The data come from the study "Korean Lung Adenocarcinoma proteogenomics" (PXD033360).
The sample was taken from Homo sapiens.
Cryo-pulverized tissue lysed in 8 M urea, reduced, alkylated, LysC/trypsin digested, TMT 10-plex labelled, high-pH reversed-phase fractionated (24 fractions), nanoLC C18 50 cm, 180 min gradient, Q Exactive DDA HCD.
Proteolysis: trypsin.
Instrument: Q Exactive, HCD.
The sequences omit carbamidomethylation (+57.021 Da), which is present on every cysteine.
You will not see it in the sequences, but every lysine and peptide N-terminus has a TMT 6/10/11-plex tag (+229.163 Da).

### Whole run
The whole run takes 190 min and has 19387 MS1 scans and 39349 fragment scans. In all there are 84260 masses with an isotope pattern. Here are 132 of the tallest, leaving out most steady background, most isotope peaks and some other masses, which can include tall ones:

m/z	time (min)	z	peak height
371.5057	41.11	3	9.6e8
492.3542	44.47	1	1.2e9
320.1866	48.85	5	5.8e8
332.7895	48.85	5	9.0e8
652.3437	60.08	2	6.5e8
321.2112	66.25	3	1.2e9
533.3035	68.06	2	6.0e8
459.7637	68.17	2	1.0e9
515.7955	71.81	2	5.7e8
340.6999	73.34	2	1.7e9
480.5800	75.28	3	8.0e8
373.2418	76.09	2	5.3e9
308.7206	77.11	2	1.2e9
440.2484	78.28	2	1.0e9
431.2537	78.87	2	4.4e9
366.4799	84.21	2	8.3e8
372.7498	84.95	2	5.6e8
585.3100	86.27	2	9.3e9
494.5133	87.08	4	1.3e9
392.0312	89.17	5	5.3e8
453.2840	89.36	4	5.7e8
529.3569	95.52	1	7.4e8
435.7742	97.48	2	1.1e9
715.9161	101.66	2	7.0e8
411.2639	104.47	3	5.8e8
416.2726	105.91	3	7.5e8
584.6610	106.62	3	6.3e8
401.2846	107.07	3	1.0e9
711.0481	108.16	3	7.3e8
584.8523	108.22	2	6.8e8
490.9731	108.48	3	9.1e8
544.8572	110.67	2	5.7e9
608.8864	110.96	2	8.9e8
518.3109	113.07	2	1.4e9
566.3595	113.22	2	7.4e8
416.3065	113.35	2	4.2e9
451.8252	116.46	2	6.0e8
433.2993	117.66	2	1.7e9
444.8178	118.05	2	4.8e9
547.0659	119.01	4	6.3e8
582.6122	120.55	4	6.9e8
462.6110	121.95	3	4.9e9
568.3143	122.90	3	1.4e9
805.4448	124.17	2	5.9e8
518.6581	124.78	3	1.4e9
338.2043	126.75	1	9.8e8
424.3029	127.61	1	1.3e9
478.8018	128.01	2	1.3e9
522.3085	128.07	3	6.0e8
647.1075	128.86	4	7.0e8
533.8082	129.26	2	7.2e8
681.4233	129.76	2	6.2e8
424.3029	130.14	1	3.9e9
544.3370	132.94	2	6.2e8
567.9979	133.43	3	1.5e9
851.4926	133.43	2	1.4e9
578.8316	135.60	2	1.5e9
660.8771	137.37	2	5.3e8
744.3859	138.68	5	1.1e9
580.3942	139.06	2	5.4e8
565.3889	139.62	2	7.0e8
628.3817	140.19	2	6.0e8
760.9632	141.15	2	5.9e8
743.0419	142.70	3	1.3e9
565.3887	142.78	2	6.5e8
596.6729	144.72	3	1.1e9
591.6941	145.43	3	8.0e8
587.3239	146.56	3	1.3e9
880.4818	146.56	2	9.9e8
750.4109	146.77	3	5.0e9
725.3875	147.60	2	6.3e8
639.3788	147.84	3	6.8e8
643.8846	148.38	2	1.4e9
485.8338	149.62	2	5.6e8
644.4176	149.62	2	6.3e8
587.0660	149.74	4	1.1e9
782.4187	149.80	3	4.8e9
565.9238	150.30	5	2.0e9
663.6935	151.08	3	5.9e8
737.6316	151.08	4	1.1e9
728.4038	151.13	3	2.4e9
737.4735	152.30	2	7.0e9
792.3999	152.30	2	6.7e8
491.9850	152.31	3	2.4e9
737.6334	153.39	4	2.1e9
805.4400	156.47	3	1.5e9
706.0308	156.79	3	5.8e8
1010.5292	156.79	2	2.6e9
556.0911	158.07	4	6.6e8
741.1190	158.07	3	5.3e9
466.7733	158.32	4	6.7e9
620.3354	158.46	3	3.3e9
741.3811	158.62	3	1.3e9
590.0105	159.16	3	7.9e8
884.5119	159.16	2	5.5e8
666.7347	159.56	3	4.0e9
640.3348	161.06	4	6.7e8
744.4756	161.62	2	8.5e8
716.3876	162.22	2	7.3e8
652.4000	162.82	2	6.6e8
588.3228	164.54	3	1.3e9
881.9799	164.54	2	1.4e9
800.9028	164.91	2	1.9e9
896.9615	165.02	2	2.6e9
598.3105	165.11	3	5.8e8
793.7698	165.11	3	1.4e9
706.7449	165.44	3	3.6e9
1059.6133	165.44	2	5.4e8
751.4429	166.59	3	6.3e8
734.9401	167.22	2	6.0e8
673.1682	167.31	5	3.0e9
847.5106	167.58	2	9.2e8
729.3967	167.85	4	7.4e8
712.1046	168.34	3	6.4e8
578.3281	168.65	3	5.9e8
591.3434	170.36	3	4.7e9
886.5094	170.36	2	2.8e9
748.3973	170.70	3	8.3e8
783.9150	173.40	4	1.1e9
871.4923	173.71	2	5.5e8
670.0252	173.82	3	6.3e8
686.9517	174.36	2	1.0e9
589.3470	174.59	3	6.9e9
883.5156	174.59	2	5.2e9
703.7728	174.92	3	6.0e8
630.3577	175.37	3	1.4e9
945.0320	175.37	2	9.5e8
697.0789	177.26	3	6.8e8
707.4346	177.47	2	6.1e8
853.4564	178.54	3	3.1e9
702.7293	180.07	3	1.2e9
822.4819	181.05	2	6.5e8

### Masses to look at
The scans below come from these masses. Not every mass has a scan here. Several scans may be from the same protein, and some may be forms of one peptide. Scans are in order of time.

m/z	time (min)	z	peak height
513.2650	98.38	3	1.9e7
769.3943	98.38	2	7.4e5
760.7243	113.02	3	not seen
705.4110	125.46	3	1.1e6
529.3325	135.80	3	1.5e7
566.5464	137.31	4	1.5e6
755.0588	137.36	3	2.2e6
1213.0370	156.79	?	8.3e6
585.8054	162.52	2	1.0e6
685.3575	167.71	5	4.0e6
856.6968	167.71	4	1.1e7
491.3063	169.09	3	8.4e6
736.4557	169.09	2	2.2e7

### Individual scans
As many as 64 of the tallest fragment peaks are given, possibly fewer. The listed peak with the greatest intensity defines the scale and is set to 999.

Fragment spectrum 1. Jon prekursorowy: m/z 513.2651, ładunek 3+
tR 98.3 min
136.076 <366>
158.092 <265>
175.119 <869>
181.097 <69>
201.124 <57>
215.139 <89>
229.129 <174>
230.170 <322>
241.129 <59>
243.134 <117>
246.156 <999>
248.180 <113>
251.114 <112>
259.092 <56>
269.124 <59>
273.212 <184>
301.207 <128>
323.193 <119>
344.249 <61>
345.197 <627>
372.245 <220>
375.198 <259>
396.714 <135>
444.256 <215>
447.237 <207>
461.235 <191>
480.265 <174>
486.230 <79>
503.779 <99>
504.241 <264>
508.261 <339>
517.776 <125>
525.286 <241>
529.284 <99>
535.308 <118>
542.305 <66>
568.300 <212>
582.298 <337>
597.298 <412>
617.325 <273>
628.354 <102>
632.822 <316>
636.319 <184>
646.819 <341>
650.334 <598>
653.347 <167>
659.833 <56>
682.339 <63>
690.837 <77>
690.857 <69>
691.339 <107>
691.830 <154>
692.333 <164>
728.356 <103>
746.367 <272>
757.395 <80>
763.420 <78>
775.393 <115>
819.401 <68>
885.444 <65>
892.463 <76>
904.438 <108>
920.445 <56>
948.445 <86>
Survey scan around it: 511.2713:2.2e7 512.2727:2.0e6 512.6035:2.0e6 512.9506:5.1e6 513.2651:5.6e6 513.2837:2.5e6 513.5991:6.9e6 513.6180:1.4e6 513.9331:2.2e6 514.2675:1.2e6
Peptide: DYQRELEEAR
Probability: 0.99
Source protein: Myosin-10 (MYH10, P35580)
Ion assignments: 175.119 y1, 246.156 y2, 375.198 y3, 504.241 y4, 617.325 y5, 746.367 y6, 597.298 y9 2+, 345.197 b1, 508.261 b2, 636.319 b3, 396.714 b4 2+, 461.235 b5 2+, 517.776 b6 2+, 582.298 b7 2+, 646.819 b8 2+, 682.339 b9 2+, 158.092 y1-NH3, 229.129 y2-NH3, 486.230 y4-H2O, 728.356 y6-H2O, 885.444 y7-NH3, 775.393 b4-NH3, 904.438 b5-NH3, 480.265 a2, 215.139 internal-EL-CO, 243.134 internal-EL, 259.092 internal-EE, 136.076 Y immonium, 230.170 tag ion

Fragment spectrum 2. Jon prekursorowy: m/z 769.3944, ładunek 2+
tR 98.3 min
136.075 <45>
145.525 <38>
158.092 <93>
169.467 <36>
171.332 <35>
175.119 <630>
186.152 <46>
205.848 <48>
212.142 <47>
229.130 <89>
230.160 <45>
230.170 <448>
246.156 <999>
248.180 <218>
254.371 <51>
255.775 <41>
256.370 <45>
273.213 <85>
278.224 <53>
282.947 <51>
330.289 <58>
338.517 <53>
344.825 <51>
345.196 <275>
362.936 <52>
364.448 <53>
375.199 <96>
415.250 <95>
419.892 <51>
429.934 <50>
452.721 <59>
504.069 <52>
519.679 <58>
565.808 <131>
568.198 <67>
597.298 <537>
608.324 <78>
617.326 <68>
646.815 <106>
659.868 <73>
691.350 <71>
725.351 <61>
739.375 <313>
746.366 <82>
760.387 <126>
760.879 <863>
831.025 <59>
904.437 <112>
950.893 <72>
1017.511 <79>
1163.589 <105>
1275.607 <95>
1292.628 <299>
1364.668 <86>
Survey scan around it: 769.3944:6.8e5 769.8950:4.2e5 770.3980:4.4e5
Same neutral mass as scan 1, in a different charge state and at about the same time. Recurring here: scan 1's b1, b8 2+, y1, y2, y3, y5, y6 and y9 2+.
Peptide: DYQRELEEAR
Probability: 0.98
Source protein: Myosin-10 (MYH10, P35580)
Ion assignments: 175.119 y1, 246.156 y2, 375.199 y3, 617.326 y5, 746.366 y6, 597.298 y9 2+, 345.196 b1, 1163.589 b7, 1292.628 b8, 646.815 b8 2+, 158.092 y1-NH3, 229.130 y2-NH3, 904.437 b5-NH3, 452.721 b5-NH3 2+, 1017.511 b6-NH3, 1275.607 b8-NH3, 608.324 a3, 760.387 prec-H2O 2+, 760.879 prec-NH3 2+, 136.075 Y immonium, 230.170 tag ion

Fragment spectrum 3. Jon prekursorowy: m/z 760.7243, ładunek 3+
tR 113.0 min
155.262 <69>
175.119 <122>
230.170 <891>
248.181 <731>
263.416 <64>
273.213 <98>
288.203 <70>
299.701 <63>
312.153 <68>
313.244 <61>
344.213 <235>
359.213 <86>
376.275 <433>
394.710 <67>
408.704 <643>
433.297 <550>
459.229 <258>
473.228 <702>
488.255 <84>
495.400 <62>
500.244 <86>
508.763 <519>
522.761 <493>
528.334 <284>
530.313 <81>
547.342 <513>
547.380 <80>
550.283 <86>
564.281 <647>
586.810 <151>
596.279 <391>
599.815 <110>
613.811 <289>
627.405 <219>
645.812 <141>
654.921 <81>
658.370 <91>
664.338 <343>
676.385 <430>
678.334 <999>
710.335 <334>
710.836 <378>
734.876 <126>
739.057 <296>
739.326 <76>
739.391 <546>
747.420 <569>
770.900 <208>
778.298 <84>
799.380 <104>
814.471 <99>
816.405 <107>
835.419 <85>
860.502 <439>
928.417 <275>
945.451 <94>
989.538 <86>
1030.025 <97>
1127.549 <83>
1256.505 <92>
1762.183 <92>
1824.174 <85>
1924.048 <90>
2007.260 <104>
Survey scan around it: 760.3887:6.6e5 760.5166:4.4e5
Peptide: EERGDEVM[+15.9949]VELAENGK with an M+1 precursor
Probability: 0.99
Source protein: Myosin-10 (MYH10, P35580)
Ion assignments: 376.275 y1, 433.297 y2, 547.342 y3, 676.385 y4, 747.420 y5, 860.502 y6, 989.538 y7, 359.213 b1, 488.255 b2, 816.405 b5, 408.704 b5 2+, 945.451 b6, 473.228 b6 2+, 522.761 b7 2+, 596.279 b8 2+, 645.812 b9 2+, 710.335 b10 2+, 530.313 y3-NH3, 658.370 y4-H2O, 799.380 b5-NH3, 928.417 b6-NH3, 1127.549 b8-CH4SO, 739.057 prec-CH4SO 3+, 230.170 tag ion, 710.836 b10 2+ iso1, 739.391 prec-CH4SO 3+ iso1

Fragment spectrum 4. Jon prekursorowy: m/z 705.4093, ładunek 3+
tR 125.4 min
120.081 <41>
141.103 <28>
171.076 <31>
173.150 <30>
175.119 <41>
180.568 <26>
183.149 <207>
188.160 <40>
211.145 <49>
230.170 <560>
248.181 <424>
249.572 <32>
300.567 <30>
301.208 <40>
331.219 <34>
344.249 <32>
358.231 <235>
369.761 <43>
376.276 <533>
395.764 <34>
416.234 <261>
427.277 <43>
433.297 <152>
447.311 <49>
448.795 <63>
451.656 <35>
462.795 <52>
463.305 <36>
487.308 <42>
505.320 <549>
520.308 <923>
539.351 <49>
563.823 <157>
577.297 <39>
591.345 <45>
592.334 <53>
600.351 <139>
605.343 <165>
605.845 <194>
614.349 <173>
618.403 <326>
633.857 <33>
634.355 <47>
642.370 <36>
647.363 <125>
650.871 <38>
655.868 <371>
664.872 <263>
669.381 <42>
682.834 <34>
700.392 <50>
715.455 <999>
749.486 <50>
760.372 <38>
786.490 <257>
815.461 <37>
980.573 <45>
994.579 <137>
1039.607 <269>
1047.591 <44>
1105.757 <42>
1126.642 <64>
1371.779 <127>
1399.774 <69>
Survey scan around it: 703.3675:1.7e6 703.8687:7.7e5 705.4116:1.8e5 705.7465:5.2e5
Peptide: RLGPISADSTTAPLEK
Probability: 0.99
Source protein: Tenascin-X (TNXB, P22105)
Ion assignments: 376.276 y1, 505.320 y2, 618.403 y3, 715.455 y4, 358.231 y4 2+, 786.490 y5, 427.277 b6 2+, 462.795 b7 2+, 1039.607 b8, 520.308 b8 2+, 1126.642 b9, 563.823 b9 2+, 614.349 b10 2+, 664.872 b11 2+, 1399.774 b12, 700.392 b12 2+, 487.308 y2-H2O, 539.351 b3-NH3, 749.486 b5-NH3, 605.343 b10-H2O 2+, 655.868 b11-H2O 2+, 1371.779 a12, 183.149 internal-PI-CO, 211.145 internal-PI, 230.170 tag ion, 605.845 b10-H2O 2+ iso1

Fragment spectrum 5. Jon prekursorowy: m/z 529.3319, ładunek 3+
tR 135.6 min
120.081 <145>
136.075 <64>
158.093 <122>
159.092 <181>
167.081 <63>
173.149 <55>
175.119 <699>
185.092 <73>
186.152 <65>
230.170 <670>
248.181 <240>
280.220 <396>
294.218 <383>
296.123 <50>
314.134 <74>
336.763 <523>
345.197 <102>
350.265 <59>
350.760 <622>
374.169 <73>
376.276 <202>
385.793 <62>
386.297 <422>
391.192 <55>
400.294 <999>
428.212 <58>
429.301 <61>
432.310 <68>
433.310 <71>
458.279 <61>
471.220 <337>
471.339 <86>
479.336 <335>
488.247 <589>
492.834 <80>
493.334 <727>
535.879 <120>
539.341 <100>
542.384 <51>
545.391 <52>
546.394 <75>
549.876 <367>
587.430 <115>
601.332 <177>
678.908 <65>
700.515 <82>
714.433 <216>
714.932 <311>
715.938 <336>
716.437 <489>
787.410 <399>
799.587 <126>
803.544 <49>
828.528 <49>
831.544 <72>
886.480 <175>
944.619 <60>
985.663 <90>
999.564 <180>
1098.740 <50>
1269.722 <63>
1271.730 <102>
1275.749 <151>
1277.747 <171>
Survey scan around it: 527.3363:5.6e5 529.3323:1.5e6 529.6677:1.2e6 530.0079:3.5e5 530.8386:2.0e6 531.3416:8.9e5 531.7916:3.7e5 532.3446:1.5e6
Peptide: KLVWIPSER
Probability: 0.99
Source protein: Myosin-10 (MYH10, P35580)
Ion assignments: 175.119 y1, 391.192 y3, 488.247 y4, 601.332 y5, 787.410 y6, 886.480 y7, 999.564 y8, 587.430 b1, 294.218 b1 2+, 700.515 b2, 350.760 b2 2+, 799.587 b3, 400.294 b3 2+, 985.663 b4, 493.334 b4 2+, 1098.740 b5, 549.876 b5 2+, 158.093 y1-NH3, 374.169 y3-NH3, 471.220 y4-NH3, 167.081 internal-PS-H2O, 185.092 internal-PS, 296.123 internal-PSE-H2O, 314.134 internal-PSE, 159.092 W immonium, 230.170 tag ion

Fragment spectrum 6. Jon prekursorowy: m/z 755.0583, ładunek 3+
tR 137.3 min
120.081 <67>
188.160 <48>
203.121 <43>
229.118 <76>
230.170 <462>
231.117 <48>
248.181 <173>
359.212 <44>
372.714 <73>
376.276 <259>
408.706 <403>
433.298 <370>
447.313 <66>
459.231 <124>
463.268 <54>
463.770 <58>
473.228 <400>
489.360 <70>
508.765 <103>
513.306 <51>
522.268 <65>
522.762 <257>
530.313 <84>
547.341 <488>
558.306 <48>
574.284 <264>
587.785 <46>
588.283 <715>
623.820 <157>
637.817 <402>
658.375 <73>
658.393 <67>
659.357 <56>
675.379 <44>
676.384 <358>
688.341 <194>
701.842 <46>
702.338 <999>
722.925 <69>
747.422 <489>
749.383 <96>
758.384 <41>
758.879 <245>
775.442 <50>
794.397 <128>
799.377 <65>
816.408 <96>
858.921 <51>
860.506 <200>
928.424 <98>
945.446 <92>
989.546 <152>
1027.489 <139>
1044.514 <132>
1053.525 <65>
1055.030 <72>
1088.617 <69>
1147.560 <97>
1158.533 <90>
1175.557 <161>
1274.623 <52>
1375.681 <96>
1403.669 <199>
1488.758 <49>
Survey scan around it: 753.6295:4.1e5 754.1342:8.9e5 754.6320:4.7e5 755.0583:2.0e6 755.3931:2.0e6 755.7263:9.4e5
Peptide: EERGDEVMVELAENGK
Probability: 0.99
Source protein: Myosin-10 (MYH10, P35580)
Ion assignments: 376.276 y1, 433.298 y2, 547.341 y3, 676.384 y4, 747.422 y5, 860.506 y6, 989.546 y7, 1088.617 y8, 359.212 b1, 816.408 b5, 408.706 b5 2+, 945.446 b6, 473.228 b6 2+, 1044.514 b7, 522.762 b7 2+, 1175.557 b8, 588.283 b8 2+, 1274.623 b9, 637.817 b9 2+, 1403.669 b10, 702.338 b10 2+, 758.879 b11 2+, 794.397 b12 2+, 858.921 b13 2+, 530.313 y3-NH3, 658.375 y4-H2O, 659.357 y4-NH3, 799.377 b5-NH3, 928.424 b6-NH3, 1027.489 b7-NH3, 1158.533 b8-NH3, 1147.560 a8, 1375.681 a10, 749.383 prec-NH3 3+, 203.121 internal-VM-CO, 229.118 internal-EV, 231.117 internal-VM, 459.231 internal-EVMV, 230.170 tag ion

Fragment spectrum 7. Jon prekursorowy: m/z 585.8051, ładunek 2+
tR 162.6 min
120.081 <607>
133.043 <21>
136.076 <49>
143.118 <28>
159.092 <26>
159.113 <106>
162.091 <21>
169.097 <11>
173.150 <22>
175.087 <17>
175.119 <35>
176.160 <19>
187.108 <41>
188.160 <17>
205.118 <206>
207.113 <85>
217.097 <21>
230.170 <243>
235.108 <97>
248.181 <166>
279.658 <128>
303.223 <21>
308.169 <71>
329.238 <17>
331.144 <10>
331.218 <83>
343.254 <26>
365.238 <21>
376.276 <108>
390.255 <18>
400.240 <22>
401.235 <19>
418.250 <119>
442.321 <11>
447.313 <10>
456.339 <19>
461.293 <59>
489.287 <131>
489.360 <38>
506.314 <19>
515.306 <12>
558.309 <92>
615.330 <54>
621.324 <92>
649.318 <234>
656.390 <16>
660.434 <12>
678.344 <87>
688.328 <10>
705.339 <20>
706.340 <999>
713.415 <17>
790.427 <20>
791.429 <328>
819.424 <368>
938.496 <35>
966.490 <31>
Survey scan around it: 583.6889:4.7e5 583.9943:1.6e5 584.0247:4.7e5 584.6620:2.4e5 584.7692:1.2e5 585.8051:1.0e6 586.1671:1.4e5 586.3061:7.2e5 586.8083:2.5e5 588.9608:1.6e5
Peptide: TSACGLFSV
Probability: 0.99
Source protein: Serine/threonine-protein phosphatase 2A 65 kDa regulatory subunit A alpha isoform (PPP2R1A, P30153) (or a close relative)
Ion assignments: 205.118 y2, 331.218 b1, 418.250 b2, 489.287 b3, 649.318 b4, 706.340 b5, 819.424 b6, 966.490 b7, 187.108 y2-H2O, 400.240 b2-H2O, 688.328 b5-H2O, 303.223 a1, 390.255 a2, 461.293 a3, 621.324 a4, 678.344 a5, 791.429 a6, 938.496 a7, 207.113 internal-FS-CO, 217.097 internal-FS-H2O, 235.108 internal-FS, 331.144 internal-CGL, 120.081 F immonium, 133.043 C(cam) immonium, 230.170 tag ion

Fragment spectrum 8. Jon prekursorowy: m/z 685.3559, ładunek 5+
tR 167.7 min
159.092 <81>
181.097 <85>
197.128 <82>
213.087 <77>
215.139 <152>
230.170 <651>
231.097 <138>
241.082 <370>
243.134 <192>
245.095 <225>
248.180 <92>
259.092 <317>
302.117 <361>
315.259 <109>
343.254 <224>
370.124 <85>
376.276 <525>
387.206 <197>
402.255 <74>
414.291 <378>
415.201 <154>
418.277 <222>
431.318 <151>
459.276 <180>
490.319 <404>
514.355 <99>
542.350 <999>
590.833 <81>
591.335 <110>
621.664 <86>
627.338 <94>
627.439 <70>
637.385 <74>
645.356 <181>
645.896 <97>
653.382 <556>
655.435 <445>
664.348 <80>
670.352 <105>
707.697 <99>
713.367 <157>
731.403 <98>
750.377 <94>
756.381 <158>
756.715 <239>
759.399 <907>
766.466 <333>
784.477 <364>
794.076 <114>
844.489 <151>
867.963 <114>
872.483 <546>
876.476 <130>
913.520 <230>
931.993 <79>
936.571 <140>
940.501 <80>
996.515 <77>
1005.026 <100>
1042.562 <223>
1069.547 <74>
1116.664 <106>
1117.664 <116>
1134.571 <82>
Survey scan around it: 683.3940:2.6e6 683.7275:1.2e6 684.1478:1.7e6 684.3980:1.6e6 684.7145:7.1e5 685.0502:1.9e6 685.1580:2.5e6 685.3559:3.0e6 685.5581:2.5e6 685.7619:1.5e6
Peptide: IAQLEEELEEEQSNMELLNDRFRK with an M+1 precursor
Probability: 0.85
Source protein: Myosin-10 (MYH10, P35580)
Ion assignments: 376.276 y1, 418.277 y4 2+, 645.896 y8 2+, 876.476 y12 2+, 940.501 y13 2+, 627.338 y13 3+, 1005.026 y14 2+, 670.352 y14 3+, 1069.547 y15 2+, 713.367 y15 3+, 756.381 y16 3+, 794.076 y17 3+, 343.254 b1, 414.291 b2, 542.350 b3, 655.435 b4, 784.477 b5, 913.520 b6, 1042.562 b7, 637.385 y8-NH3 2+, 867.963 y12-NH3 2+, 931.993 y13-NH3 2+, 996.515 y14-NH3 2+, 766.466 b5-H2O, 315.259 a1, 514.355 a3, 627.439 a4, 215.139 internal-LE-CO, 231.097 internal-EE-CO, 241.082 internal-EE-H2O, 243.134 internal-LE, 259.092 internal-EE, 230.170 tag ion, 756.715 y16 3+ iso1

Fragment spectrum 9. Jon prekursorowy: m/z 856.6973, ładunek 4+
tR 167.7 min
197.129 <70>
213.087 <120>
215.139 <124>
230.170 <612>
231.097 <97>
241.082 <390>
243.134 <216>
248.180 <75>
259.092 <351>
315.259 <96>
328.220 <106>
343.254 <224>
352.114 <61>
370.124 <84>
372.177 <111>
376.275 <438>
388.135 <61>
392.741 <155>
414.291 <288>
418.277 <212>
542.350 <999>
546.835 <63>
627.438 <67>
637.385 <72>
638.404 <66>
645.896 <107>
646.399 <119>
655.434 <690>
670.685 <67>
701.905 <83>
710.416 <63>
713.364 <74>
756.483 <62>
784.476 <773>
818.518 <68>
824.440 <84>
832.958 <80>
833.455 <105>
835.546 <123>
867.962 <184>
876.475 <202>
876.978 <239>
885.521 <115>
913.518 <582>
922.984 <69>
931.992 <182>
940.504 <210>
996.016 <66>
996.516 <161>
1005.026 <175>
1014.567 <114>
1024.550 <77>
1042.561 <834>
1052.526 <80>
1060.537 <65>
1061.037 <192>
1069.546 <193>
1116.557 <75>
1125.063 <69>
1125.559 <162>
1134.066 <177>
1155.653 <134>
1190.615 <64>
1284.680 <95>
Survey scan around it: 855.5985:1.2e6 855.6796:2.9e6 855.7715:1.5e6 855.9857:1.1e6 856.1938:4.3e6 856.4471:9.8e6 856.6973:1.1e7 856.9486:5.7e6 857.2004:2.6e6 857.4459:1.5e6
Peptide: IAQLEEELEEEQSNMELLNDRFRK with an M+2 precursor
Probability: 0.99
Source protein: Myosin-10 (MYH10, P35580)
Ion assignments: 376.275 y1, 835.546 y4, 418.277 y4 2+, 645.896 y8 2+, 710.416 y9 2+, 832.958 y11 2+, 876.475 y12 2+, 940.504 y13 2+, 1005.026 y14 2+, 1069.546 y15 2+, 713.364 y15 3+, 1134.066 y16 2+, 1190.615 y17 2+, 343.254 b1, 414.291 b2, 542.350 b3, 655.434 b4, 784.476 b5, 913.518 b6, 1042.561 b7, 1155.653 b8, 1284.680 b9, 818.518 y4-NH3, 637.385 y8-NH3 2+, 701.905 y9-NH3 2+, 824.440 y11-NH3 2+, 867.962 y12-NH3 2+, 931.992 y13-NH3 2+, 996.016 y14-H2O 2+, 996.516 y14-NH3 2+, 1060.537 y15-H2O 2+, 1061.037 y15-NH3 2+, 1125.063 y16-H2O 2+, 1125.559 y16-NH3 2+, 638.404 b4-NH3, 1024.550 b7-H2O, 315.259 a1, 627.438 a4, 756.483 a5, 885.521 a6, 1014.567 a7, 215.139 internal-LE-CO, 231.097 internal-EE-CO, 241.082 internal-EE-H2O, 243.134 internal-LE, 259.092 internal-EE, 370.124 internal-EEE-H2O, 372.177 internal-LEE, 388.135 internal-EEE, 230.170 tag ion, 646.399 y8 2+ iso1, 833.455 y11 2+ iso1, 876.978 y12 2+ iso1

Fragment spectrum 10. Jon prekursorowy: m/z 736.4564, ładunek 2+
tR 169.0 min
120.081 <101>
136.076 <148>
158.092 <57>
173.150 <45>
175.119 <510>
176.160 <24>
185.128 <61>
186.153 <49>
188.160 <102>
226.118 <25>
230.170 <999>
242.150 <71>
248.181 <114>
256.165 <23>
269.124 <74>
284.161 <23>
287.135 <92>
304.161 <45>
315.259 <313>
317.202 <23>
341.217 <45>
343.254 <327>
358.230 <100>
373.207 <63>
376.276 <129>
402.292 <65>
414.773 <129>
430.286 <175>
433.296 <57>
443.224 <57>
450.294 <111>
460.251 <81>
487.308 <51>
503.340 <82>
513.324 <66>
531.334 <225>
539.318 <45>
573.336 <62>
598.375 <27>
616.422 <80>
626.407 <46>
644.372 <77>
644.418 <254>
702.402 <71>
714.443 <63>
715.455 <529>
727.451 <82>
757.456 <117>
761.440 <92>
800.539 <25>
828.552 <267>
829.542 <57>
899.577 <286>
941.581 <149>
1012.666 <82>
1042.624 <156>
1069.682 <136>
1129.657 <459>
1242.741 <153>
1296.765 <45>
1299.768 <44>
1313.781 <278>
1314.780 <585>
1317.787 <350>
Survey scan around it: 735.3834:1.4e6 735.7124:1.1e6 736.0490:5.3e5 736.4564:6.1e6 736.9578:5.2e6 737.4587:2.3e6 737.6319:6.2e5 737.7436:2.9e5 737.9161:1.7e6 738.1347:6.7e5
Peptide: LSTIALALGVER
Probability: 0.99
Source protein: Serine/threonine-protein phosphatase 2A 65 kDa regulatory subunit A alpha isoform (PPP2R1A, P30153) (or a close relative)
Ion assignments: 175.119 y1, 304.161 y2, 460.251 y4, 573.336 y5, 644.372 y6, 757.456 y7, 941.581 y9, 1042.624 y10, 1129.657 y11, 343.254 b1, 430.286 b2, 531.334 b3, 644.418 b4, 715.455 b5, 899.577 b7, 1012.666 b8, 1069.682 b9, 158.092 y1-NH3, 287.135 y2-NH3, 443.224 y4-NH3, 513.324 b3-H2O, 626.407 b4-H2O, 315.259 a1, 402.292 a2, 503.340 a3, 616.422 a4, 727.451 prec-H2O 2+, 185.128 internal-IA, 242.150 internal-ALG, 256.165 internal-ALA, 341.217 internal-ALGV, 373.207 internal-STIA, 230.170 tag ion

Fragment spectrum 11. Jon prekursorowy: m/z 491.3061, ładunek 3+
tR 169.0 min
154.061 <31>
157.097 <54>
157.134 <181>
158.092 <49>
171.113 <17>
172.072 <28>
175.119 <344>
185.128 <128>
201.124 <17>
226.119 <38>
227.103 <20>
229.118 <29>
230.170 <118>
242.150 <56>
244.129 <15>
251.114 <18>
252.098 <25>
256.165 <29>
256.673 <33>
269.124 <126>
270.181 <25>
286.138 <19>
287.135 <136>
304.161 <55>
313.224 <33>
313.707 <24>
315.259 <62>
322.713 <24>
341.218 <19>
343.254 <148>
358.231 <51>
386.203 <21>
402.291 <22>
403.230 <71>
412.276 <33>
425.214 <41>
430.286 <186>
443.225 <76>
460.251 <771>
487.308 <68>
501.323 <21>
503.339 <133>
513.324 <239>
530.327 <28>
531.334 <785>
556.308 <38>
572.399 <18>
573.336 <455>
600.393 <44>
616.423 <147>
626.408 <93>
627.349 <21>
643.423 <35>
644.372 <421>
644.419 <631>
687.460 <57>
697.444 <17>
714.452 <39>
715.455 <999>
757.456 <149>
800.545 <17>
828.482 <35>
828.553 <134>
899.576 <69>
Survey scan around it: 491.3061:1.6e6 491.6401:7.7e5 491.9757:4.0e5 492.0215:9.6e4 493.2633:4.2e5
The same neutral mass as scan 10, in a different charge state and at about the same time. Recurring here: that scan's b5, b7, y1, y2, y4, y5, y6 and y7.
Peptide: LSTIALALGVER
Probability: 0.99
Source protein: Serine/threonine-protein phosphatase 2A 65 kDa regulatory subunit A alpha isoform (PPP2R1A, P30153) (or a close relative)
Ion assignments: 175.119 y1, 304.161 y2, 403.230 y3, 460.251 y4, 573.336 y5, 644.372 y6, 757.456 y7, 343.254 b1, 430.286 b2, 531.334 b3, 644.419 b4, 715.455 b5, 899.576 b7, 158.092 y1-NH3, 287.135 y2-NH3, 386.203 y3-NH3, 443.225 y4-NH3, 556.308 y5-NH3, 627.349 y6-NH3, 412.276 b2-H2O, 513.324 b3-H2O, 626.408 b4-H2O, 697.444 b5-H2O, 315.259 a1, 402.291 a2, 503.339 a3, 616.423 a4, 687.460 a5, 157.097 internal-GV, 157.134 internal-IA-CO, 171.113 internal-LG, 185.128 internal-IA, 201.124 internal-VE-CO, 229.118 internal-VE, 242.150 internal-ALG, 256.165 internal-ALA, 270.181 internal-LGV, 286.138 internal-GVE, 341.218 internal-ALGV, 230.170 tag ion

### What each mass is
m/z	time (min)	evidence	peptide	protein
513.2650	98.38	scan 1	DYQRELEEAR	MYH10
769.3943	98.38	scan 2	DYQRELEEAR	MYH10
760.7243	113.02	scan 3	EERGDEVM[+15.9949]VELAENGK with an M+1 precursor	MYH10
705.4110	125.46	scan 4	RLGPISADSTTAPLEK	TNXB
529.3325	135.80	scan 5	KLVWIPSER	MYH10
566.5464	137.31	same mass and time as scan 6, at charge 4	EERGDEVMVELAENGK	MYH10
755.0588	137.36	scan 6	EERGDEVMVELAENGK	MYH10
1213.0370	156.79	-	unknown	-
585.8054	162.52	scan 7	TSACGLFSV	PPP2R1A (or a close relative)
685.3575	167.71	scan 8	IAQLEEELEEEQSNMELLNDRFRK with an M+1 precursor	MYH10
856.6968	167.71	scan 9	IAQLEEELEEEQSNMELLNDRFRK with an M+2 precursor	MYH10
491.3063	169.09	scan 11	LSTIALALGVER	PPP2R1A (or a close relative)
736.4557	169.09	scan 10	LSTIALALGVER	PPP2R1A (or a close relative)

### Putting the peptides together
- Scans 1, 2, 3, 5, 6, 8 and 9: 4 peptides of Myosin-10 (MYH10, P35580). These scans cover residues 34-42, 52-67, 1656-1665 and 1738-1761 of its 1976 residues.
- Scans 7, 10 and 11: 2 peptides of Serine/threonine-protein phosphatase 2A 65 kDa regulatory subunit A alpha isoform (PPP2R1A, P30153). These scans cover residues 35-46 and 145-153 of its 589 residues. Each could also come from a close relative.